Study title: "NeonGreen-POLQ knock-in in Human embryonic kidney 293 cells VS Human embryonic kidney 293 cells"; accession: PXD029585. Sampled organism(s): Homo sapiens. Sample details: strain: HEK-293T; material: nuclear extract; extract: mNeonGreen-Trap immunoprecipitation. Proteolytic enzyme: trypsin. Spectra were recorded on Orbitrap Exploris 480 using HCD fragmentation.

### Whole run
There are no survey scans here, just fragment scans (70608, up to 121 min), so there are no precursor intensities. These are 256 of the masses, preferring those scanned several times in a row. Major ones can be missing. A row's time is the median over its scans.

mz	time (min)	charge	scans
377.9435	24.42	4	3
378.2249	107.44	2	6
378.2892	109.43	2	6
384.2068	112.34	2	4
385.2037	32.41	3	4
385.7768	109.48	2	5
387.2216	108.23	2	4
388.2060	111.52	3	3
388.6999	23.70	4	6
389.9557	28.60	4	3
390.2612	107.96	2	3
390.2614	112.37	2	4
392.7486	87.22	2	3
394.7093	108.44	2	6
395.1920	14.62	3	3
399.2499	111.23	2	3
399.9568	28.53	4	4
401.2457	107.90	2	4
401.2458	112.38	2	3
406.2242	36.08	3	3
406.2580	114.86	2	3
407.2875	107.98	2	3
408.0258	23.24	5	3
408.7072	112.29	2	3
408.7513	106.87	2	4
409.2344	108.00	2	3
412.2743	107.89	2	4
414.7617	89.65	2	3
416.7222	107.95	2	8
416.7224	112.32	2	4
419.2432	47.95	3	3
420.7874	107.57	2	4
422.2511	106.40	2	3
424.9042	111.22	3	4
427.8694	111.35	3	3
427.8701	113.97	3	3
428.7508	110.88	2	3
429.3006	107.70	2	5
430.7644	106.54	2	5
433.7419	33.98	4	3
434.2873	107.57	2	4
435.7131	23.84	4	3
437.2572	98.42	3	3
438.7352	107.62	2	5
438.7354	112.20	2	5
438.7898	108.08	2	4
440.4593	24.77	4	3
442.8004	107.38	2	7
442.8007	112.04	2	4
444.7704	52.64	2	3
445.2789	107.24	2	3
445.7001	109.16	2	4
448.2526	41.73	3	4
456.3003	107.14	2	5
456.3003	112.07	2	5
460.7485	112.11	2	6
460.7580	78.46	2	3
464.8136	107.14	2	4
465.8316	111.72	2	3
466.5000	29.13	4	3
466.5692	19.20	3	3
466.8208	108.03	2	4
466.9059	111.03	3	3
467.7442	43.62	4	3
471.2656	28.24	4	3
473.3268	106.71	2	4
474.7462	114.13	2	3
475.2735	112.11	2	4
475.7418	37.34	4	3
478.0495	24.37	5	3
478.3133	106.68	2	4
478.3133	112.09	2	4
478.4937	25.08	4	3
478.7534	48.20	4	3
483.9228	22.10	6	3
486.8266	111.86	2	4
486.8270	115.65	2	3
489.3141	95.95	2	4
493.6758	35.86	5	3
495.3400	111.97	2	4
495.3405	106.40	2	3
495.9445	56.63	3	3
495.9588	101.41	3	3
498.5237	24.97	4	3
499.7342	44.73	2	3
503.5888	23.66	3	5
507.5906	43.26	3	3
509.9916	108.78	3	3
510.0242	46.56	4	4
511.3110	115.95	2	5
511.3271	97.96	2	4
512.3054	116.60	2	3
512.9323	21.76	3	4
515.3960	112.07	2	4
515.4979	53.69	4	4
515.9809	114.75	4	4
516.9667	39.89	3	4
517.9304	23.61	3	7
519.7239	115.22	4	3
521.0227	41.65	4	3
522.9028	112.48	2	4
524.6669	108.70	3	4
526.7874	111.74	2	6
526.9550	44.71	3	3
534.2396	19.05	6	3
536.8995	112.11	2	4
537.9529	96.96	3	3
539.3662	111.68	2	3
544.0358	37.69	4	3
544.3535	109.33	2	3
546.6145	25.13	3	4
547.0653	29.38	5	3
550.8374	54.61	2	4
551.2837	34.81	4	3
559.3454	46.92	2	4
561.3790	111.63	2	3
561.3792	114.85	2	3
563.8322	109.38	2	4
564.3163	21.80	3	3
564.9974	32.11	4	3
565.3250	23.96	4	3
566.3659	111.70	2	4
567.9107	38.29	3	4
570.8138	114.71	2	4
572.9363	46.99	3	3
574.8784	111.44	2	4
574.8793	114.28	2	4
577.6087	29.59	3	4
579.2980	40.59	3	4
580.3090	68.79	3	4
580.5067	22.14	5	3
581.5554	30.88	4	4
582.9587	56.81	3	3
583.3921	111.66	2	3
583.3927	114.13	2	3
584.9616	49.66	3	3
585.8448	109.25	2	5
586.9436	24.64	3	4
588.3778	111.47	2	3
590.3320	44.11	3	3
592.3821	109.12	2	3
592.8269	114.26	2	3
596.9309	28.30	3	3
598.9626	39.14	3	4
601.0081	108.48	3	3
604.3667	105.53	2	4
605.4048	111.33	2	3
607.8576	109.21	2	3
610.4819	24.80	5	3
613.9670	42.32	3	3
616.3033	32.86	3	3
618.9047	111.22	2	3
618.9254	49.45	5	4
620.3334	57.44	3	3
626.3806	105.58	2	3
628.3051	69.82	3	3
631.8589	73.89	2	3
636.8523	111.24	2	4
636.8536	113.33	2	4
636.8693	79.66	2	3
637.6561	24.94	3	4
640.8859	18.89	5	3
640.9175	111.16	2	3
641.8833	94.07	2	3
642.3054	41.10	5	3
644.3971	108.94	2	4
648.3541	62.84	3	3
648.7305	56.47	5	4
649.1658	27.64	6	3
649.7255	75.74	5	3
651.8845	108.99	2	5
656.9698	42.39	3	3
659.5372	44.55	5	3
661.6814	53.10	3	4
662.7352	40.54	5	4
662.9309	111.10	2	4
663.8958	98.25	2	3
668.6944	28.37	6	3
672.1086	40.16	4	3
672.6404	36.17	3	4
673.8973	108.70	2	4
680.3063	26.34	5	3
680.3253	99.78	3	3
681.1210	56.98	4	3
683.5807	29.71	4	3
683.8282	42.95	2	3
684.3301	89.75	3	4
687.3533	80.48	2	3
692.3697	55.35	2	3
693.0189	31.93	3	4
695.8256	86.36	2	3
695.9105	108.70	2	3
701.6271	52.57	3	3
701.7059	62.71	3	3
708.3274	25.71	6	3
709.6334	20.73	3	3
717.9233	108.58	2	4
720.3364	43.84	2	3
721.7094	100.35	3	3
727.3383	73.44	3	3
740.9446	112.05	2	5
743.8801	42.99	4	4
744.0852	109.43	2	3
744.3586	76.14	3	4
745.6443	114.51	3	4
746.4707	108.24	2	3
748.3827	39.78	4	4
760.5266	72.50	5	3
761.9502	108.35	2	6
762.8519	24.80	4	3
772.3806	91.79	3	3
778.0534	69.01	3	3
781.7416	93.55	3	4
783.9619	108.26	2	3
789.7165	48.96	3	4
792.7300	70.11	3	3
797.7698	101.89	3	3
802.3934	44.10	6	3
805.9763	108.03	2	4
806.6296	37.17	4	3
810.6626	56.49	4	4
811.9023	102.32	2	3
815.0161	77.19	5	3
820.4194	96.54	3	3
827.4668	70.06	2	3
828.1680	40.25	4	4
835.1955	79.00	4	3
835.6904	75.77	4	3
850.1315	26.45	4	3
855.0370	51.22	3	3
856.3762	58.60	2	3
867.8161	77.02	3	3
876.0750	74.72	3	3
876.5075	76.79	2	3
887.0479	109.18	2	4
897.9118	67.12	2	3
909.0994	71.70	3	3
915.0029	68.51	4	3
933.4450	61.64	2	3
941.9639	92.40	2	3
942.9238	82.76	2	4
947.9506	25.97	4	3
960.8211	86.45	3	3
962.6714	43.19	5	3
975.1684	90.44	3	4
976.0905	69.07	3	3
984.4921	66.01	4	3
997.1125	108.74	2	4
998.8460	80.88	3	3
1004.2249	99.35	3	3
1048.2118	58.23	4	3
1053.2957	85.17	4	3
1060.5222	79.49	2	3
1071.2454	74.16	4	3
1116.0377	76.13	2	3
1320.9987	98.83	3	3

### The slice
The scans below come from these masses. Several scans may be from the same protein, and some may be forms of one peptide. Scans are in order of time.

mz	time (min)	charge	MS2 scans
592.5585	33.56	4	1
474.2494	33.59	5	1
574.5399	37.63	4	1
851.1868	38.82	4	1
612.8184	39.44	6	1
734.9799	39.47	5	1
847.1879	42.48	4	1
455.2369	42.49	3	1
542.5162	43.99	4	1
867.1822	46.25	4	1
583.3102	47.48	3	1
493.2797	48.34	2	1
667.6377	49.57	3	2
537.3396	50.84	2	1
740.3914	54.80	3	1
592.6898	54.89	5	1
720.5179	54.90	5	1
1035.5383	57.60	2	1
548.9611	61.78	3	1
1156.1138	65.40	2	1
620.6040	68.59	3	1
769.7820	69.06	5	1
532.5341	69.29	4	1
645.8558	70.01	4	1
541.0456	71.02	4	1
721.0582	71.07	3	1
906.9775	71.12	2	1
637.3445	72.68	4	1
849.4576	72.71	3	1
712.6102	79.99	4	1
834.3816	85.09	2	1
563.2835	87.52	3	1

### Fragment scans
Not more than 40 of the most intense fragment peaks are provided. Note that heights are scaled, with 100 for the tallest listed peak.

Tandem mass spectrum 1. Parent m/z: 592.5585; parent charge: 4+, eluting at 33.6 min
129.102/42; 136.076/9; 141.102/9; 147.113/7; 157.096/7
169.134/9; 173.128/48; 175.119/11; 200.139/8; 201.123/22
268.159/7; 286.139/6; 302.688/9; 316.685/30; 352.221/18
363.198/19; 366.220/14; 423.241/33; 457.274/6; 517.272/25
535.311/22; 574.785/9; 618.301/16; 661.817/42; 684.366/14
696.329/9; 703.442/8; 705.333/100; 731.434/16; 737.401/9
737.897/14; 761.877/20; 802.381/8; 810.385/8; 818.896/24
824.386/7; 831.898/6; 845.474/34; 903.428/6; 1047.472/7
Rank 1: LHRGAPVNISSSDLTGRQDTSR 0.99
Protein: Casein kinase I isoform delta (CSNK1D, P48730)
Ion assignments:
705.333  y13++
173.128  int IS-CO
661.817  y12++
845.474  b8+
423.241  b8++
316.685  b6++
517.272  y9++
818.896  y15++
201.123  int IS
535.311  b5+
761.877  y14++
363.198  y3+
731.434  b7+
618.301  y11++
366.220  b7++
175.119  y1+
574.785  y10++
696.329  y13-H2O++
810.385  y15-NH3++
802.381  y7-NH3+
268.159  b5++
903.428  y8-NH3+

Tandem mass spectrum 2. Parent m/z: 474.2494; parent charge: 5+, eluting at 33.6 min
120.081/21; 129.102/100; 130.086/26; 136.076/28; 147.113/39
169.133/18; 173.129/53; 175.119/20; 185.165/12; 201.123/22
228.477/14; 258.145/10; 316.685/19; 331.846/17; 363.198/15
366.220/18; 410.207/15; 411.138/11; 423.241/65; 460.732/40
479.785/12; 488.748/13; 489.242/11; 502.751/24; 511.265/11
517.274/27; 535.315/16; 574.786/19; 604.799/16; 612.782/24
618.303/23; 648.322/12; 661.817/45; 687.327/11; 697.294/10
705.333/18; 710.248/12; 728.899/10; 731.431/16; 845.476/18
The same neutral mass as scan 1, in a different charge state and at about the same time. The peaks in common include that scan's b8++, y1+, y3+, y9++, y10++, y11++, y12++ and y13++.
Rank 1: LHRGAPVNISSSDLTGRQDTSR 0.99
Protein: Casein kinase I isoform delta (CSNK1D, P48730)
Ion assignments:
423.241  b8++
173.129  int IS-CO
661.817  y12++
460.732  y8++
517.274  y9++
618.303  y11++
201.123  int IS
175.119  y1+
574.786  y10++
316.685  b6++
705.333  y13++
845.476  b8+
366.220  b7++
731.431  b7+
535.315  b5+
363.198  y3+
410.207  y7++
479.785  b9++

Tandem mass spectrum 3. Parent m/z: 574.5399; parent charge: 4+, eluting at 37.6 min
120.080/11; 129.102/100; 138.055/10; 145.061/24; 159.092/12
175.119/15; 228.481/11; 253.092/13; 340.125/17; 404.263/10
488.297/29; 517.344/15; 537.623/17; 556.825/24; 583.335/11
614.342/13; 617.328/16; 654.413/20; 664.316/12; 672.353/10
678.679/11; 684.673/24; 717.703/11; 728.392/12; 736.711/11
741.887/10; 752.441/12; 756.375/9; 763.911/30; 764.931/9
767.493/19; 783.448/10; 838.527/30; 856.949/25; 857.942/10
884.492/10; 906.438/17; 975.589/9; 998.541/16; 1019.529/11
Rank 1: SGVSDHWALDDHHALHLTRK 0.99
Protein: Methylcrotonoyl-CoA carboxylase beta chain, mitochondrial (MCCC2, Q9HCC0)
Ion assignments:
129.102  y1-H2O+
763.911  y13++
838.527  y7+
488.297  y8++
856.949  y14++
556.825  y9++
684.673  y17+++
145.061  b2+
654.413  y5+
767.493  y6+
340.125  int SDH
617.328  y15+++
517.344  y4+
614.342  y10++
253.092  int DH
728.392  y12++
159.092  Imm-W
717.703  y18+++
736.711  y19+++
404.263  y3+
975.589  y8+
Likely interfering peptide: LKEAGNINTSLHTLGR/3 at m/z 575.32, with y1+ 175.119, y5+ 583.335, y7+ 783.448, y8+ 884.492, y9+ 998.541

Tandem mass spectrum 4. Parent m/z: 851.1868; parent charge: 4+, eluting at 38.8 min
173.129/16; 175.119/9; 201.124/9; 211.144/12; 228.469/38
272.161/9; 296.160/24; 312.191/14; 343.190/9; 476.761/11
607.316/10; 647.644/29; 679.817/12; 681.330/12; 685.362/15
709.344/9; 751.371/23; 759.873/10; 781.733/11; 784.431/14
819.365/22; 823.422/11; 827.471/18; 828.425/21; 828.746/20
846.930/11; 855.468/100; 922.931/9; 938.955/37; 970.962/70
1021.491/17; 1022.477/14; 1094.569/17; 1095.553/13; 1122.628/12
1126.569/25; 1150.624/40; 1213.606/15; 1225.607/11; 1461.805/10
Rank 1: LRGTQEVAPPTPLTPTSHTANTSPRPVSGM(ox)ER 0.90
Protein: Casein kinase I isoform delta (CSNK1D, P48730)
Ion assignments:
855.468  b8+
970.962  y18++
1150.624  b11+
647.644  y18+++
1126.569  y21++
296.160  int PPT
751.371  y21+++
827.471  a8+
1021.491  y19++
685.362  b6+
784.431  b7+
312.191  int TPL
681.330  y19+++
211.144  int PL
1122.628  a11+
476.761  b9++
1225.607  y23++
846.930  precursor-NH3++++
759.873  y14++
1461.805  b14+
343.190  b6++
709.344  y13++
175.119  y1+

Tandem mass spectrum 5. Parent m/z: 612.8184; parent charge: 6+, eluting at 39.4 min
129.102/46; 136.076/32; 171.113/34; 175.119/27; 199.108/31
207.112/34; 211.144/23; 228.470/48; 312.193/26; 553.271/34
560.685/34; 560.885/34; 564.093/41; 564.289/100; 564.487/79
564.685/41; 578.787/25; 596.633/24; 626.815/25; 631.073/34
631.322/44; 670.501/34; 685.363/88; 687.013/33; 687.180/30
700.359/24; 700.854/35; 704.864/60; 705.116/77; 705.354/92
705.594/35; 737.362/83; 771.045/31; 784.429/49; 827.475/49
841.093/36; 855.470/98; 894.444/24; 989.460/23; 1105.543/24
Rank 1: LRGTQEVAPPTPLTPTSHTANTSPRPVSGMERER picked at isotope +1 0.90
Protein: Casein kinase I isoform delta (CSNK1D, P48730)
Ion assignments:
855.470  b8+
685.363  b6+
737.362  y20+++
784.429  b7+
827.475  a8+
841.093  y23+++
700.854  y12++
771.045  y21+++
175.119  y1+
312.193  int TPL
1105.543  y20++
596.633  y16+++
894.444  y16++

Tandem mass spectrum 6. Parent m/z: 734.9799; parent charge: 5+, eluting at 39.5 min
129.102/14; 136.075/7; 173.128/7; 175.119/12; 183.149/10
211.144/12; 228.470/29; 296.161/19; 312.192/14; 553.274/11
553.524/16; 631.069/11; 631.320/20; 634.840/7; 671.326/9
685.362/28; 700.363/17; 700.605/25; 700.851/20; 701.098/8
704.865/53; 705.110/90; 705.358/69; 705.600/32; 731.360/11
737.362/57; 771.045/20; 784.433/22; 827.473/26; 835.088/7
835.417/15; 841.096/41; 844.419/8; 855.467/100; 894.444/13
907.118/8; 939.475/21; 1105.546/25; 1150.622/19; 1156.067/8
Relative to scan 4, this peptide measures about 269.15 Da heavier. Recurring here: that scan's b6+, b7+, b8+, b11+ and y1+. Shifted by that mass, divided by the ion's charge: that scan's y14++ to 894.444 (y16++ here), y18++ to 1105.546 (y20++ here), y18+++ to 737.362 (y20+++ here), y19++ to 1156.067 (y21++ here), y19+++ to 771.045 (y21+++ here).
Rank 1: LRGTQEVAPPTPLTPTSHTANTSPRPVSGMERER 0.90
Protein: Casein kinase I isoform delta (CSNK1D, P48730)
Ion assignments:
855.467  b8+
737.362  y20+++
841.096  y23+++
685.362  b6+
827.473  a8+
1105.546  y20++
784.433  b7+
939.475  y26+++
771.045  y21+++
700.851  y12++
296.161  int PPT
1150.622  b11+
835.417  y15-NH3++
312.192  int TPL
894.444  y16++
211.144  int PL
175.119  y1+
183.149  int PL-CO
671.326  y18+++
1156.067  y21++
907.118  y25+++

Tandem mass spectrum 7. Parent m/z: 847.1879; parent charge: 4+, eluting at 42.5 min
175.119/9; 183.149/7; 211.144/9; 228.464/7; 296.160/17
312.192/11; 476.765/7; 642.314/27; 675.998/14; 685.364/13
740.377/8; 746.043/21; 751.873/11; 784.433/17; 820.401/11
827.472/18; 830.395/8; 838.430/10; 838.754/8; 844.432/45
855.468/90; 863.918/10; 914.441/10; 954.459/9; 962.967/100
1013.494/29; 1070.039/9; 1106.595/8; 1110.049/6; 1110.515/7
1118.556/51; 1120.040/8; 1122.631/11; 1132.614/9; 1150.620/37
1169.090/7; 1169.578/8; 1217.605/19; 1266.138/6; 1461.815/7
Compared with scan 4, the neutral mass is about 16.00 Da lighter. Shared peaks include scan 4's b6+, b7+, b8+, b9++, b11+, b14+ and y1+. Shifted by that mass, divided by the ion's charge: that scan's y14++ to 751.873, y18++ to 962.967, y18+++ to 642.314, y19++ to 1013.494, y19+++ to 675.998.
Rank 1: LRGTQEVAPPTPLTPTSHTANTSPRPVSGMER 0.90
Protein: Casein kinase I isoform delta (CSNK1D, P48730)
Ion assignments:
962.967  y18++
855.468  b8+
1118.556  y21++
844.432  y24+++
1150.620  b11+
1013.494  y19++
642.314  y18+++
746.043  y21+++
1217.605  y23++
827.472  a8+
296.160  int PPT
784.433  b7+
675.998  y19+++
685.364  b6+
1122.631  a11+
312.192  int TPL
751.873  y14++
820.401  y15++
863.918  y16++
914.441  y17++
211.144  int PL
1070.039  y20++
175.119  y1+
954.459  y18-NH3++
1132.614  b11-H2O+
1461.815  b14+
1169.090  y22++
476.765  b9++
183.149  int PL-CO
1110.049  y21-NH3++
1266.138  y24++

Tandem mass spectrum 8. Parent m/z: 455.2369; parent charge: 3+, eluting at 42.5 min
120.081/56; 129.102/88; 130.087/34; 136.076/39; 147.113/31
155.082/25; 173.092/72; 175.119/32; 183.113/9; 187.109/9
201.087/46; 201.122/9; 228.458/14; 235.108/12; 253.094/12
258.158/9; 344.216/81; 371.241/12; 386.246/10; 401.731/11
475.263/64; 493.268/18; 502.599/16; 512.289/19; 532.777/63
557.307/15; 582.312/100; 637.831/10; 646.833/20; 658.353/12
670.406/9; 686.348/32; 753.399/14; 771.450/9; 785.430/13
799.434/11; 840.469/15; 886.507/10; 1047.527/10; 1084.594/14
Rank 1: AEVDFDGRVVTR 0.99
Protein: Proton-coupled zinc antiporter SLC30A9, mitochondrial (SLC30A9, Q6PML9)
Ion assignments:
582.312  y10++
344.216  y6++
173.092  a2+
475.263  y8++
532.777  y9++
120.081  Imm-F
201.087  b2+
175.119  y1+
646.833  y11++
785.430  y7-NH3+
401.731  y7++
637.831  y11-H2O++
1047.527  y9-NH3+
183.113  int VT-H2O
670.406  y6-NH3+
201.122  int VT
258.158  y2-H2O+

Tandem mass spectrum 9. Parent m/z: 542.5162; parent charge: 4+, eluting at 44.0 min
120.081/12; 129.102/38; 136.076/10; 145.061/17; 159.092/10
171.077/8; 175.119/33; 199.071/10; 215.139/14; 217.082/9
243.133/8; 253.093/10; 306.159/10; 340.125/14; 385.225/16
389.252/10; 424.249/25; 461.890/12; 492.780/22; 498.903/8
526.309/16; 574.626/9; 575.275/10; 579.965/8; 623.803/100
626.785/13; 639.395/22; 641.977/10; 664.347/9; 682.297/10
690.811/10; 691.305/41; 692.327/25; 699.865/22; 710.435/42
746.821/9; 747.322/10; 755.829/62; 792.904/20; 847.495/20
Compared with scan 3, the neutral mass is about 128.09 Da lighter. Shared peaks include scan 3's b2+. Shifted by that mass: scan 3's y4+ to 389.252 (y3+ here), y5+ to 526.309 (y4+ here), y6+ to 639.395 (y5+ here), y7+ to 710.435 (y6+ here), y8+ to 847.495 (y7+ here).
Rank 1: SGVSDHWALDDHHALHLTR 0.99
Protein: Methylcrotonoyl-CoA carboxylase beta chain, mitochondrial (MCCC2, Q9HCC0)
Ion assignments:
755.829  b14-H2O++
710.435  y6+
175.119  y1+
424.249  y7++
492.780  y8++
639.395  y5+
699.865  y12++
792.904  y13++
847.495  y7+
145.061  b2+
526.309  y4+
340.125  int SDH
215.139  int LT
159.092  Imm-W
389.252  y3+
641.977  y16+++
253.093  int DH
664.347  y11++
574.626  y14+++

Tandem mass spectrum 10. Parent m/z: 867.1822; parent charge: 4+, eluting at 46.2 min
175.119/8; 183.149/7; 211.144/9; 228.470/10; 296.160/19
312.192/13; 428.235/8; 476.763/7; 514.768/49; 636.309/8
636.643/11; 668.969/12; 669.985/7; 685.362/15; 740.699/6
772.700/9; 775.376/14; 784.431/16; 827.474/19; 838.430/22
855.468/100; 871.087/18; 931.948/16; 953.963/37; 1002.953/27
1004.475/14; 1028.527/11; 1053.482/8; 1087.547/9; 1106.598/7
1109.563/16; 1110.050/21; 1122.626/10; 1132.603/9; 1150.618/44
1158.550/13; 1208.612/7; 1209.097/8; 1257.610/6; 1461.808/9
Relative to scan 7, this peptide measures about 79.98 Da heavier. Shared peaks include scan 7's b6+, b7+, b8+, b9++, b11+, b14+ and y1+. Moved by the same mass, divided by the ion's charge: scan 7's y18++ to 1002.953, y18+++ to 668.969, y19++ to 1053.482, y21++ to 1158.550, y21+++ to 772.700.
Rank 1: LRGTQEVAPPTPLTPTSHTANTS(ph)PRPVSGMER 0.80
Protein: Casein kinase I isoform delta (CSNK1D, P48730), if the peptide is right
Ion assignments:
855.468  b8+
514.768  y9++
1150.618  b11+
953.963  y18-H3PO4++
1002.953  y18++
838.430  b8-NH3+
827.474  a8+
296.160  int PPT
871.087  y24+++
1109.563  y21-H3PO4++
784.431  b7+
685.362  b6+
1004.475  y19-H3PO4++
775.376  y7+
312.192  int TPL
1158.550  y21++
668.969  y18+++
1028.527  y9+
1122.626  a11+
1461.808  b14+
211.144  int PL
772.700  y21+++
1132.603  b11-H2O+
1053.482  y19++
175.119  y1+
428.235  b8++
183.149  int PL-CO
476.763  b9++
1208.612  y23-H3PO4++
1257.610  y23++

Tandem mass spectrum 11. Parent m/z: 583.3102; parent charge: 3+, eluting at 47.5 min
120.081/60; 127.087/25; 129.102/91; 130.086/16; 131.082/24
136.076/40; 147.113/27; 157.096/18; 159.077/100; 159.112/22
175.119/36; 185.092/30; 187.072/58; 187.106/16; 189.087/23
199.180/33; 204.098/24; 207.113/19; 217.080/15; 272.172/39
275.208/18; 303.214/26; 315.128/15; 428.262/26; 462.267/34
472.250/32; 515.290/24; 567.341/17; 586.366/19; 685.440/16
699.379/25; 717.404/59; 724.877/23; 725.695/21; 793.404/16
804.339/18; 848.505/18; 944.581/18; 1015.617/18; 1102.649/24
Rank 1: DAQPSFSAEDIAKIKK 0.90
Protein: DNA replication licensing factor MCM3 (MCM3, P25205)
Ion assignments:
159.077  a2+
129.102  y1-H2O+
120.081  Imm-F
717.404  y13++
187.072  b2+
147.113  y1+
1102.649  y10+
944.581  y8+
275.208  y2+
1015.617  y9+
130.086  y1-NH3+
315.128  b3+

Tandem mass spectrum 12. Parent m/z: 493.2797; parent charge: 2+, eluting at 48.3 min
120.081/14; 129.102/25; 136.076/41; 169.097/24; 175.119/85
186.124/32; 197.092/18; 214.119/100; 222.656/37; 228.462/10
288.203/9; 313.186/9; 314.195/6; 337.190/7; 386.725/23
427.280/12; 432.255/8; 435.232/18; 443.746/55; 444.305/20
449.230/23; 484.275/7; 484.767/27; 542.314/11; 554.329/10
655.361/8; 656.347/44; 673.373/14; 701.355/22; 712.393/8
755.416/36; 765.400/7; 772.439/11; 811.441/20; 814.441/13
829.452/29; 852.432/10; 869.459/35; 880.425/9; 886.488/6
Rank 1: VNVNDLRR 0.99
Protein: DNA replication licensing factor MCM3 (MCM3, P25205)
Ion assignments:
214.119  b2+
175.119  y1+
443.746  y7++
656.347  y5-NH3+
755.416  y6-NH3+
869.459  y7-NH3+
186.124  a2+
484.767  precursor-NH3++
386.725  y6++
811.441  b7+
444.305  y3+
197.092  b2-NH3+
435.232  y7-NH3++
673.373  y5+
427.280  y3-NH3+
772.439  y6+
313.186  b3+
655.361  y5-H2O+
337.190  y5++
484.275  precursor-H2O++
886.488  y7+
314.195  y2-NH3+

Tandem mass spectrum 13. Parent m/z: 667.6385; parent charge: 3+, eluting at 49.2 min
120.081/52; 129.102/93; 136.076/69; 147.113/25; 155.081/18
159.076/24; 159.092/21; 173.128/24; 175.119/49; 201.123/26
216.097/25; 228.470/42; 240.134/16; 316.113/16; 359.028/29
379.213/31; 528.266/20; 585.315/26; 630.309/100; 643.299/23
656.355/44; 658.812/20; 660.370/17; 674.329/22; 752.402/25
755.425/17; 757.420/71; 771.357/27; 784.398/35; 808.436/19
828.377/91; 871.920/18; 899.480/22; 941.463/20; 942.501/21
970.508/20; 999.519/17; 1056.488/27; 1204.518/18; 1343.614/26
Rank 1: AATGEEVSAEDLGGADLHCR 0.90
Protein: Methylcrotonoyl-CoA carboxylase beta chain, mitochondrial (MCCC2, Q9HCC0)
Ion assignments:
828.377  y8+
175.119  y1+
1056.488  y10+
771.357  y7+
643.299  y5+
528.266  y4+
941.463  y9+
316.113  int GEE

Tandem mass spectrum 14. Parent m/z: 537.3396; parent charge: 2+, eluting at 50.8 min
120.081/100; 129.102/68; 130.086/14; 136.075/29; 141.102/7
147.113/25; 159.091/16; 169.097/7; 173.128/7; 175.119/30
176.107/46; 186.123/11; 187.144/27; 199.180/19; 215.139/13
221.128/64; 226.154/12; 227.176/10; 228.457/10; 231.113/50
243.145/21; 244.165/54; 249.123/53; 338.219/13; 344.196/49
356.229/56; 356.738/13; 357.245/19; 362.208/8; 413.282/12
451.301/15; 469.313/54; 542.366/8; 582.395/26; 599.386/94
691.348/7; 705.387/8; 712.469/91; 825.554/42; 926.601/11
Rank 1: FTILGGKLPK 0.99
Protein: ATP-dependent zinc metalloprotease YME1L1 (YME1L1, Q96TA2)
Ion assignments:
120.081  Imm-F
599.386  y6+
712.469  y7+
129.102  y1-H2O+
221.128  a2+
356.229  int LGGK
244.165  y2+
249.123  b2+
231.113  b2-H2O+
344.196  b3-H2O+
825.554  y8+
187.144  int TI-CO
147.113  y1+
243.145  int GGK
357.245  y3+
199.180  int IL-CO
130.086  y1-NH3+
215.139  int TI
356.738  y7++
226.154  y2-H2O+
413.282  y8++
186.123  int GK
926.601  y9+
227.176  int IL
362.208  b3+
542.366  y5+

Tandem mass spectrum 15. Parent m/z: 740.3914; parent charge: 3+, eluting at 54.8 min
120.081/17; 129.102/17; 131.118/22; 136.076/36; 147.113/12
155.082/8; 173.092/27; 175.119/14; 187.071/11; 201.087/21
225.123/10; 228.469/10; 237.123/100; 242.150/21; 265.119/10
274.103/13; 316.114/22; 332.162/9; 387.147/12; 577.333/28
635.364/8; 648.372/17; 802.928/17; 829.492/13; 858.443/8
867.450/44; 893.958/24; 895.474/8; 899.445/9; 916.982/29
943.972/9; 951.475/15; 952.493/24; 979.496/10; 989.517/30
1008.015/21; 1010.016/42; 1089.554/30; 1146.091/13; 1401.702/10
Rank 1: LQSTSERLAETQNIAPSFVK 0.90
Protein: ATP-dependent zinc metalloprotease YME1L1 (YME1L1, Q96TA2)
Ion assignments:
989.517  y18++
577.333  y5+
242.150  b2+
129.102  y1-H2O+
120.081  Imm-F
648.372  y6+
147.113  y1+
225.123  b2-NH3+
895.474  y16++

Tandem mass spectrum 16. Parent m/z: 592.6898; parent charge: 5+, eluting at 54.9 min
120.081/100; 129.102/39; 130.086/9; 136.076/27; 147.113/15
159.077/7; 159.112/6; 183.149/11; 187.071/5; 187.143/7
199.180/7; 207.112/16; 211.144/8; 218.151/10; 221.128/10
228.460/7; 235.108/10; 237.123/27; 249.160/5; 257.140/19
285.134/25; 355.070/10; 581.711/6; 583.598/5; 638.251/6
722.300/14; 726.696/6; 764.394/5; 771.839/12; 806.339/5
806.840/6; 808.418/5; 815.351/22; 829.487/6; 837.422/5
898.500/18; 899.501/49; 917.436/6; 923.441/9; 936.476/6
Rank 1: TYGESMLYLDGQRHFNSMSGPATLRK 0.60
Protein: Acyl-coenzyme A thioesterase 9, mitochondrial (ACOT9, Q9Y305), if the peptide is right
Ion assignments:
120.081  Imm-F
129.102  y1-H2O+
237.123  a2+
136.076  Imm-Y
147.113  y1+
130.086  y1-NH3+
829.487  y8+
726.696  y19+++
764.394  y20+++

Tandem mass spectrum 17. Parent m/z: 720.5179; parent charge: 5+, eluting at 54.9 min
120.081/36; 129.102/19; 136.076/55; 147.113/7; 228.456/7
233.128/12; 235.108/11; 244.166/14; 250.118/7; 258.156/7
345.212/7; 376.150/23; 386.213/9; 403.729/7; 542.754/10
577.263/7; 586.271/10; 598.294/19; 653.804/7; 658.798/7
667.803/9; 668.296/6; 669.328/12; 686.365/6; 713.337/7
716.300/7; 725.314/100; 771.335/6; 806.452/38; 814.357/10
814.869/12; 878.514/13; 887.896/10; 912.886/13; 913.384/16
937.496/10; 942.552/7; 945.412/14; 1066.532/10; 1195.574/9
Rank 1: TRQPDAKDGDSYDPYDFSDTEEEMPQVHTPK 0.99
Protein: DNA replication licensing factor MCM3 (MCM3, P25205)
Ion assignments:
725.314  b13++
136.076  Imm-Y
806.452  y7+
120.081  Imm-F
376.150  int YDP
598.294  b5+
129.102  y1-H2O+
913.384  b16++ M+1
945.412  y16++
244.166  y2+
912.886  b16++
233.128  b4-H2O++
669.328  b6+
235.108  int FS
937.496  y8+
586.271  b11++
887.896  y15++
1066.532  y9+
814.357  y14++
542.754  b10++
386.213  b3+
1195.574  y10+
667.803  b12++
403.729  y7++
345.212  y3+
653.804  y11-H2O++
713.337  y12++
658.798  b12-H2O++
577.263  b11-H2O++
147.113  y1+
258.156  b2+

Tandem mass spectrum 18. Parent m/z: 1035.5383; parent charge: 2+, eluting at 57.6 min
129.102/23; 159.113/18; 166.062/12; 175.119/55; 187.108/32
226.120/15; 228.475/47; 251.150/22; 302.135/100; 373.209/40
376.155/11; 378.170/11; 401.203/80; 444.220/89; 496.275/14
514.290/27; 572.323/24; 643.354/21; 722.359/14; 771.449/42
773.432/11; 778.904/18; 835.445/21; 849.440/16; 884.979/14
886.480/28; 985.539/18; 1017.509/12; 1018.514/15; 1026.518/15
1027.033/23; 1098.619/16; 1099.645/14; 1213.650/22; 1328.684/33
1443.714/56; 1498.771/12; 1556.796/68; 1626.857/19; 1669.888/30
Rank 1: SVDVILDDDLVDKAKPGDR 0.99
Protein: DNA replication licensing factor MCM3 (MCM3, P25205)
Ion assignments:
302.135  b3+
444.220  y4+
401.203  b4+
1556.796  y14+
1443.714  y13+
175.119  y1+
771.449  y7+
373.209  a4+
1328.684  y12+
187.108  b2+
1669.888  y15+
886.480  y8+
514.290  b5+
572.323  y5+
1027.033  precursor-NH3++
1213.650  y11+
835.445  y15++
643.354  y6+
1626.857  b15+
778.904  y14++
159.113  a2+
985.539  y9+
1098.619  y10+
884.979  y16++
496.275  b5-H2O+
722.359  y13++
1498.771  b14+

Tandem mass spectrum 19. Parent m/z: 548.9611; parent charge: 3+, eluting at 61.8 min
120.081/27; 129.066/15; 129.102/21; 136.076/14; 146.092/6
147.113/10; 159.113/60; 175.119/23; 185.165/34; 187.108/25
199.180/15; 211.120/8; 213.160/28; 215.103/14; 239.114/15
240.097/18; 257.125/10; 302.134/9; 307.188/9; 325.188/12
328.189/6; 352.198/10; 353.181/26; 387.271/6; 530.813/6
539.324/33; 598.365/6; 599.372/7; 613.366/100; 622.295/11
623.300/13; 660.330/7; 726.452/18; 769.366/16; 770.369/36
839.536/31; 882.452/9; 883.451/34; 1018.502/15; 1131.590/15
Against scan 18, the neutral mass is about 425.20 Da lighter. Shared peaks include that scan's b2+ and b3+. Shifted by that mass: that scan's y13+ to 1018.502 (y9+ here), y14+ to 1131.590 (y10+ here).
Rank 1: SVDVILDDDLVDKAK 0.85
Protein: DNA replication licensing factor MCM3 (MCM3, P25205)
Ion assignments:
159.113  a2+
187.108  b2+
129.102  y1-H2O+
1018.502  y9+
1131.590  y10+
147.113  y1+
302.134  b3+

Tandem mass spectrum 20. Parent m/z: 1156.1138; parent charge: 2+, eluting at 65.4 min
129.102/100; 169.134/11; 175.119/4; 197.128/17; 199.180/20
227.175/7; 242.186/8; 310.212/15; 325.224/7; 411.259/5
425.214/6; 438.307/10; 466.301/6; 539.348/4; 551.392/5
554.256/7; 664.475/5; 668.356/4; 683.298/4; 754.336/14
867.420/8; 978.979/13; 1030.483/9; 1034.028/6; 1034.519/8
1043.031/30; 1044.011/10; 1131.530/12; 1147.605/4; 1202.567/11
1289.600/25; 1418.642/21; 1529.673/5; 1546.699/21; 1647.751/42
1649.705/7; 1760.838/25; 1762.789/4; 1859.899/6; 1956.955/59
Rank 1: IIKPVLTQESATYIAEEYSR 0.99
Protein: DNA replication licensing factor MCM3 (MCM3, P25205)
Ion assignments:
1956.955  y17+
1647.751  y14+
1043.031  y18++
1289.600  y11+
1760.838  y15+
1418.642  y12+
1546.699  y13+
199.180  a2+
197.128  int PV
310.212  int PVL
754.336  y6+
978.979  y17++
1131.530  y9+
169.134  int PV-CO
1202.567  y10+
438.307  int IKPV
1030.483  y8+
867.420  y7+
1034.519  y18-NH3++
242.186  int IK
554.256  y4+
325.224  int KPV
227.175  b2+
1859.899  y16+
1034.028  y18-H2O++
425.214  y3+
664.475  b6+
411.259  int PVLT
551.392  b5+
1529.673  y13-NH3+
668.356  int PVLTQE
683.298  y5+
1147.605  precursor-NH3++
175.119  y1+

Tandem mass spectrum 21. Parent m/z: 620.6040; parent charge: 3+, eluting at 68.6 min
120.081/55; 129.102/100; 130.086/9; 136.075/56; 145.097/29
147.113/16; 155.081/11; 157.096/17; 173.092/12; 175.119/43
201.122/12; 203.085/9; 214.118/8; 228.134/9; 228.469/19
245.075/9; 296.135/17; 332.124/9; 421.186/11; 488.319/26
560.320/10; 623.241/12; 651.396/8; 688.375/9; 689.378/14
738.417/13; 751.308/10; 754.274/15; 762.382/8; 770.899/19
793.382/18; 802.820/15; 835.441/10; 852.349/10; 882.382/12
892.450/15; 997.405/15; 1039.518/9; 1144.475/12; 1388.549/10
Rank 1: GVVCIDEFDKMSDMDR 0.99
Protein: DNA replication licensing factor MCM3 (MCM3, P25205)
Ion assignments:
129.102  a2+
120.081  Imm-F
175.119  y1+
157.096  b2+
754.274  y6+
997.405  y8+
802.820  y13++
623.241  y5+
1144.475  y9+
882.382  y7+
421.186  y3+
852.349  y14++
751.308  y12++
1388.549  y11+
203.085  int VC
332.124  int CID
245.075  int DE

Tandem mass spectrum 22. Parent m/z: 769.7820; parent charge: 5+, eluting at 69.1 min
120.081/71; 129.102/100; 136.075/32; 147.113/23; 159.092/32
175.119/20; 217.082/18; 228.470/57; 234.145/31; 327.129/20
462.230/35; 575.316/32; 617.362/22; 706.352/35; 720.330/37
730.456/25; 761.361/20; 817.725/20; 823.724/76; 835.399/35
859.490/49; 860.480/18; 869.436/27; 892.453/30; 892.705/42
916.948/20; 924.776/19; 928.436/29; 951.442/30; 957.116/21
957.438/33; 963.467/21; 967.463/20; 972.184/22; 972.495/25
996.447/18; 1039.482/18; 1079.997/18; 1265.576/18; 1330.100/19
Rank 1: EAHAQSIGMNRLTESINRDSEEPFSSVEIQAALSK 0.60
Protein: DNA replication licensing factor MCM3 (MCM3, P25205), if the peptide is right
Ion assignments:
129.102  y1-H2O+
823.724  b22+++
120.081  Imm-F
859.490  y8+
720.330  b7-NH3+
234.145  y2+
147.113  y1+
617.362  y6+
761.361  b14-NH3++

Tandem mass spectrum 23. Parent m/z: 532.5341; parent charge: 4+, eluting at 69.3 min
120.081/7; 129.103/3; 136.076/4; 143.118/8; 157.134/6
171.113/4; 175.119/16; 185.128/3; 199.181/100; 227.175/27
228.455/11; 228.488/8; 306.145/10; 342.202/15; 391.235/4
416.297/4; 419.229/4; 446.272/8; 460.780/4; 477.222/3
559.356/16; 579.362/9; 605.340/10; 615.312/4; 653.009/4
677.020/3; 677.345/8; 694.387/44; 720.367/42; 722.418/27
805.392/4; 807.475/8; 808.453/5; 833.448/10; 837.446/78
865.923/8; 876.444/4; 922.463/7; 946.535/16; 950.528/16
Rank 1: VALLDVFREAHAQSIGMNR 0.90
Protein: DNA replication licensing factor MCM3 (MCM3, P25205)
Ion assignments:
175.119  y1+
865.923  y15++
677.345  y6+
143.118  a2+
120.081  Imm-F
922.463  y16++
805.392  y7+
171.113  b2+
653.009  y17+++
876.444  y8+
615.312  y16+++
477.222  y4+

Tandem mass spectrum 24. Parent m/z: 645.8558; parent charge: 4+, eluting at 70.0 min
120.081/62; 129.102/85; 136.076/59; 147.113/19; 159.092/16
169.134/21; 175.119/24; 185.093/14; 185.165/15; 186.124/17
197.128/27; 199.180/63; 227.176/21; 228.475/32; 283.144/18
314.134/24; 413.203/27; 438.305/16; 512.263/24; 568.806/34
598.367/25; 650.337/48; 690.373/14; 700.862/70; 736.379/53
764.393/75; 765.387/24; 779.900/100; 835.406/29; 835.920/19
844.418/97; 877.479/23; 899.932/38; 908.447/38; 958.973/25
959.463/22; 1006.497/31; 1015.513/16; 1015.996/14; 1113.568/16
Compared with scan 20, the neutral mass is about 269.18 Da heavier. Shared peaks include that scan's b2+ and y1+. Moved by the same mass, divided by the ion's charge: scan 20's y17++ to 1113.568 (y19++ here).
Rank 1: IIKPVLTQESATYIAEEYSRLR 0.99
Protein: DNA replication licensing factor MCM3 (MCM3, P25205)
Ion assignments:
779.900  y13++
844.418  y14++
700.862  y11++
199.180  a2+
136.076  Imm-Y
736.379  y12++
650.337  y10++
908.447  y15++
899.932  y15-NH3++
568.806  y9++
1006.497  y8-NH3+
835.406  y14-H2O++
197.128  int PV
958.973  y16++
175.119  y1+
512.263  y8++
169.134  b3-H2O++
227.176  b2+
1113.568  y19++
1015.513  y17++
438.305  int IKPV

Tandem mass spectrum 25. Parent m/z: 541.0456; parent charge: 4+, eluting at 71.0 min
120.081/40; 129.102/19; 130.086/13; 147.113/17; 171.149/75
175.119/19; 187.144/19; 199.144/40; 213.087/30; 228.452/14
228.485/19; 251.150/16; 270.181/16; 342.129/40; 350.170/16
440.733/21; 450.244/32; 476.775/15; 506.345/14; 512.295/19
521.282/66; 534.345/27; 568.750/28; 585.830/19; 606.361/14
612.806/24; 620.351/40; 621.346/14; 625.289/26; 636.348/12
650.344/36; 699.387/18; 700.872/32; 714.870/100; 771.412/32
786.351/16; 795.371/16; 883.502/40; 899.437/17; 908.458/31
Rank 1: RANRLLNNAFEELVAFQR 0.99
Protein: DNA replication licensing factor MCM3 (MCM3, P25205)
Ion assignments:
714.870  b12++
521.282  y4+
620.351  y5+
120.081  Imm-F
650.344  b11++
771.412  b13++
450.244  y3+
512.295  b9++
585.830  b10++
175.119  y1+
476.775  b8++
Likely interfering peptide: SNHDKNVIPDEVLQTLLDHYSHK/5 at m/z 541.28, with y1+ 147.113, y6+ 786.351, b7+ 795.371, y7+ 899.437, b8+ 908.458

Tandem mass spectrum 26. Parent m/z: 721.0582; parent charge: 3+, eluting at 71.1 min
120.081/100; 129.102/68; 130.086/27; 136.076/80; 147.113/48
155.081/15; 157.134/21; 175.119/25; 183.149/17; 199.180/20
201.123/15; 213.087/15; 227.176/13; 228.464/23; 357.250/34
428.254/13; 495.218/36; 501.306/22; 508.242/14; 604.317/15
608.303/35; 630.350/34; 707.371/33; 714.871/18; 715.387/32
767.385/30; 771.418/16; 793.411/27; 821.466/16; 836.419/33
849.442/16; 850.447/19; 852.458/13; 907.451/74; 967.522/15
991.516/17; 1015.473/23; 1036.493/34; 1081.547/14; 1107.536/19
Same neutral mass as scan 25, in a different charge state and at about the same time. Recurring here: that scan's b12++, b13++ and y1+.
Rank 1: RANRLLNNAFEELVAFQR 0.90
Protein: DNA replication licensing factor MCM3 (MCM3, P25205)
Ion assignments:
120.081  Imm-F
715.387  precursor-NH3+++
767.385  y13-NH3++
175.119  y1+
714.871  b12++
991.516  y8+
771.418  b13++
821.466  b7-NH3+
967.522  y16++

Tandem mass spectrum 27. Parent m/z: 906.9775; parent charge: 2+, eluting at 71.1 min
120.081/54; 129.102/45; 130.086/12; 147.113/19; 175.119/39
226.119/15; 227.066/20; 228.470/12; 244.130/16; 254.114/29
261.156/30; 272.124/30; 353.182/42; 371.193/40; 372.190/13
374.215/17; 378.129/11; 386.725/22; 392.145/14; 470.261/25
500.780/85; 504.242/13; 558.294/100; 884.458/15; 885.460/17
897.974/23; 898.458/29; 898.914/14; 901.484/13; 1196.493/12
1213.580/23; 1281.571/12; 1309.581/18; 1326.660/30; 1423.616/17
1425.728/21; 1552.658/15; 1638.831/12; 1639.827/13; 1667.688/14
Rank 1: (ac)-AGTVVLDDVELREAQR 0.99
Protein: DNA replication licensing factor MCM3 (MCM3, P25205)
Ion assignments:
558.294  y9++
500.780  y8++
353.182  b4-H2O+
371.193  b4+
175.119  y1+
272.124  b3+
1326.660  y11-NH3+
898.458  precursor-NH3++
254.114  b3-H2O+
470.261  b5+
897.974  precursor-H2O++
1213.580  y10-NH3+
1425.728  y12-NH3+
885.460  y7-NH3+ M+1
374.215  y3+
244.130  a3+
884.458  y7-NH3+
1639.827  b15+ M+1
901.484  y7+
1638.831  b15+

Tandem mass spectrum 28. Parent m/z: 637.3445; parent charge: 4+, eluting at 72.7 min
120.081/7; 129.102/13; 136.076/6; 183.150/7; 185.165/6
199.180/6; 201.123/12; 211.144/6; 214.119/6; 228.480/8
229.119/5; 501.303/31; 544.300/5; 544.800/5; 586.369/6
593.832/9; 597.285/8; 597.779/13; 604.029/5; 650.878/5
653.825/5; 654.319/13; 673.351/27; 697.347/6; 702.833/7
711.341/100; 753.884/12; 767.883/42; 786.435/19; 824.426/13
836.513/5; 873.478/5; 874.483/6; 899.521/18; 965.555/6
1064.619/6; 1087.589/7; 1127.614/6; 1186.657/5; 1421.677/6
Rank 1: DLENGSHIRGDINILLIGDPSVAK 0.90
Protein: DNA replication licensing factor MCM3 (MCM3, P25205)
Ion assignments:
711.341  b13++
767.883  b14++
501.303  y5+
673.351  y7+
786.435  y8+
899.521  y9+
597.779  b11++
129.102  y1-H2O+
824.426  b15++
654.319  b12++
201.123  a2+
702.833  b13-NH3++
1421.677  b13+
229.119  b2+

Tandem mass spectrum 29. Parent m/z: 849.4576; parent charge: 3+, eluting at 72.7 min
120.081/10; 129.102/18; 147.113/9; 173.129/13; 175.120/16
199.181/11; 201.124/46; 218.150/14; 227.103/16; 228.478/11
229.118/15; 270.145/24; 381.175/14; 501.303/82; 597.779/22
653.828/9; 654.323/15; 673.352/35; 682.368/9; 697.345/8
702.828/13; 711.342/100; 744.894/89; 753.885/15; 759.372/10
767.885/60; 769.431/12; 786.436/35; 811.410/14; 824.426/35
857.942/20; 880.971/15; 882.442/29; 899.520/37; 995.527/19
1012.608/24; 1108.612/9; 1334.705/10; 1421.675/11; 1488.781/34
Same neutral mass as scan 28, in a different charge state and at about the same time. Shared peaks include scan 28's b13+, b13++, b14++, b15++, y5+, y7+, y8+ and y9+.
Rank 1: DLENGSHIRGDINILLIGDPSVAK 0.90
Protein: DNA replication licensing factor MCM3 (MCM3, P25205)
Ion assignments:
711.342  b13++
501.303  y5+
767.885  b14++
201.124  a2+
899.520  y9+
824.426  b15++
673.352  y7+
786.436  y8+
1012.608  y10+
597.779  b11++
129.102  y1-H2O+
229.118  b2+
654.323  b12++
880.971  b16++
218.150  y2+
702.828  b13-NH3++
1421.675  b13+
759.372  b14-NH3++
147.113  y1+

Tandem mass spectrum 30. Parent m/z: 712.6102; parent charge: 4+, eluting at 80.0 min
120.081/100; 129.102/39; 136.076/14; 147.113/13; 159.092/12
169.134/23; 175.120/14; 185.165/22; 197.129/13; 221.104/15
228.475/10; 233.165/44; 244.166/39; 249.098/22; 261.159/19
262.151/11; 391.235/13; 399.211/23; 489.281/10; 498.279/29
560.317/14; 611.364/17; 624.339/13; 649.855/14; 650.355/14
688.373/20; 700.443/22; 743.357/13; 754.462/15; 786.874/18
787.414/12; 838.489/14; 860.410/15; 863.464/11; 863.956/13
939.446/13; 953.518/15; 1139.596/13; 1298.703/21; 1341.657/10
Rank 1: (pyro)-QHTTTNVFHFTFMSEKEVPLVFPK 0.60
Protein: Acyl-coenzyme A thioesterase 9, mitochondrial (ACOT9, Q9Y305), if the peptide is right
Ion assignments:
120.081  Imm-F
129.102  y1-H2O+
244.166  y2+
700.443  y6+
249.098  b2+
221.104  a2+
147.113  y1+
391.235  y3+
1139.596  y19-H2O++
Likely interfering peptide: LFSAFSGSSDWDNLIVHSR/3 at m/z 713.35, with y1+ 175.120, b2+ 261.159, y2+ 262.151, y3+ 399.211, y4+ 498.279, y5+ 611.364, y7+ 838.489, y8+ 953.518, y11+ 1341.657

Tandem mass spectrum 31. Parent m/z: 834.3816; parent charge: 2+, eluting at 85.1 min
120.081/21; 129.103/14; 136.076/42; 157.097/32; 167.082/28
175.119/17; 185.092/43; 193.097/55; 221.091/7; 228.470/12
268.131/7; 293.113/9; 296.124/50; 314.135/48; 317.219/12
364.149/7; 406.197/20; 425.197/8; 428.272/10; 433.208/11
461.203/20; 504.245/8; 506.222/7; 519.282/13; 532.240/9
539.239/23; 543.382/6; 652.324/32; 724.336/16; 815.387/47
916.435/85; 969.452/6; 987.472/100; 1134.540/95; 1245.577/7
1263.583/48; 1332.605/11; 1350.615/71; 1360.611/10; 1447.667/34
Rank 1: GYPSEFATYLNFCR 0.99
Protein: Casein kinase I isoform delta (CSNK1D, P48730)
Ion assignments:
987.472  y8+
1134.540  y9+
916.435  y7+
1350.615  y11+
193.097  a2+
296.124  int PSE-H2O
314.135  int PSE
1263.583  y10+
815.387  y6+
185.092  int PS
136.076  Imm-Y
1447.667  y12+
157.097  int PS-CO
652.324  y5+
167.082  int PS-H2O
539.239  y4+
120.081  Imm-F
461.203  int PSEF
175.119  y1+
724.336  y12++
1332.605  y11-H2O+
532.240  int PSEFA
425.197  y3+
1245.577  y10-H2O+
221.091  b2+
364.149  int SEF

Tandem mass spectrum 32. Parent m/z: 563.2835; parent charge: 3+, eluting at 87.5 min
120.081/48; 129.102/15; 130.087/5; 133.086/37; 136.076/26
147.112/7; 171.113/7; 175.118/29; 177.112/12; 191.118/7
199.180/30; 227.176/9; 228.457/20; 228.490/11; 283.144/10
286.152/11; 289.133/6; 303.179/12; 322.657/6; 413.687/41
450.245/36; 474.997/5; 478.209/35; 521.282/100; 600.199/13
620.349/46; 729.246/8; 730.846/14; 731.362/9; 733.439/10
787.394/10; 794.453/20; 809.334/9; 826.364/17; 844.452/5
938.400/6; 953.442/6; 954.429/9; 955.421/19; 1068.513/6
Against scan 25, the neutral mass is about 473.32 Da lighter. Shared peaks include scan 25's y1+, y3+, y4+ and y5+.
Rank 1: LLNNAFEELVAFQR with an aluminium ion in place of three protons (+23.958 Da); the site is not settled 0.90
Protein: DNA replication licensing factor MCM3 (MCM3, P25205)
Ion assignments:
521.282  y4+
120.081  Imm-F
620.349  y5+
450.245  y3+
199.180  a2+
175.118  y1+
955.421  b8+
826.364  b7+
303.179  y2+
286.152  y2-NH3+
733.439  y6+
227.176  b2+
809.334  b7-NH3+
171.113  int VA
1068.513  b9+
938.400  b8-NH3+
844.452  y7-H2O+

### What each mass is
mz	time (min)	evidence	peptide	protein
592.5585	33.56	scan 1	LHRGAPVNISSSDLTGRQDTSR	CSNK1D
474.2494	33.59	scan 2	LHRGAPVNISSSDLTGRQDTSR	CSNK1D
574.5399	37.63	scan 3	SGVSDHWALDDHHALHLTRK	MCCC2
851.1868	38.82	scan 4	LRGTQEVAPPTPLTPTSHTANTSPRPVSGM(ox)ER	CSNK1D
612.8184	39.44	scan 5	LRGTQEVAPPTPLTPTSHTANTSPRPVSGMERER picked at isotope +1	CSNK1D
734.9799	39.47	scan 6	LRGTQEVAPPTPLTPTSHTANTSPRPVSGMERER	CSNK1D
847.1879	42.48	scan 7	LRGTQEVAPPTPLTPTSHTANTSPRPVSGMER	CSNK1D
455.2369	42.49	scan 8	AEVDFDGRVVTR	SLC30A9
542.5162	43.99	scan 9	SGVSDHWALDDHHALHLTR	MCCC2
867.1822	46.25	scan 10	LRGTQEVAPPTPLTPTSHTANTS(ph)PRPVSGMER (uncertain)	CSNK1D, if the peptide is right
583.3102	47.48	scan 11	DAQPSFSAEDIAKIKK	MCM3
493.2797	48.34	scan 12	VNVNDLRR	MCM3
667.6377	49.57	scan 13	AATGEEVSAEDLGGADLHCR	MCCC2
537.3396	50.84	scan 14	FTILGGKLPK	YME1L1
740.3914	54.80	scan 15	LQSTSERLAETQNIAPSFVK	YME1L1
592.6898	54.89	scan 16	TYGESMLYLDGQRHFNSMSGPATLRK (uncertain)	ACOT9, if the peptide is right
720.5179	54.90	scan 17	TRQPDAKDGDSYDPYDFSDTEEEMPQVHTPK	MCM3
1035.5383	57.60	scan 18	SVDVILDDDLVDKAKPGDR	MCM3
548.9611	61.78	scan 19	SVDVILDDDLVDKAK	MCM3
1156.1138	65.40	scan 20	IIKPVLTQESATYIAEEYSR	MCM3
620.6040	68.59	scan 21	GVVCIDEFDKMSDMDR	MCM3
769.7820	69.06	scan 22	EAHAQSIGMNRLTESINRDSEEPFSSVEIQAALSK (uncertain)	MCM3, if the peptide is right
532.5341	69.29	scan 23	VALLDVFREAHAQSIGMNR	MCM3
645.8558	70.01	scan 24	IIKPVLTQESATYIAEEYSRLR	MCM3
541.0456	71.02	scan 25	RANRLLNNAFEELVAFQR	MCM3
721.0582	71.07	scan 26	RANRLLNNAFEELVAFQR	MCM3
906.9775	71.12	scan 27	(ac)-AGTVVLDDVELREAQR	MCM3
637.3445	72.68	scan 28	DLENGSHIRGDINILLIGDPSVAK	MCM3
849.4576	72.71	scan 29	DLENGSHIRGDINILLIGDPSVAK	MCM3
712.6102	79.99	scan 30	(pyro)-QHTTTNVFHFTFMSEKEVPLVFPK (uncertain)	ACOT9, if the peptide is right
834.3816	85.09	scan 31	GYPSEFATYLNFCR	CSNK1D
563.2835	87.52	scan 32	LLNNAFEELVAFQR, carrying an aluminium ion in place of three protons (+23.958 Da) at an undetermined site	MCM3

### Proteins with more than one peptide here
- Scans 1, 2, 4, 5, 6, 7 and 31: 4 peptides of Casein kinase I isoform delta (CSNK1D, P48730). These scans cover residues 243-256, 334-367 and 373-394 of its 415 residues. Scan 10 may belong here too.
- Scans 3, 9 and 13: 3 peptides of Methylcrotonoyl-CoA carboxylase beta chain, mitochondrial (MCCC2, Q9HCC0). These scans cover residues 249-268 and 270-289 of its 563 residues.
- Scans 11, 12, 17, 18, 19, 20, 21, 23, 24, 25, 26, 27, 28, 29 and 32: 13 peptides of DNA replication licensing factor MCM3 (MCM3, P25205). These scans cover residues 2-17, 49-56, 61-78, 216-234, 271-286, 328-351, 404-419, 577-598, 694-724 and 749-767 of its 808 residues. Scan 22 may belong here too.
- Scans 14 and 15: 2 peptides of ATP-dependent zinc metalloprotease YME1L1 (YME1L1, Q96TA2). These scans cover residues 218-237 and 364-373 of its 773 residues.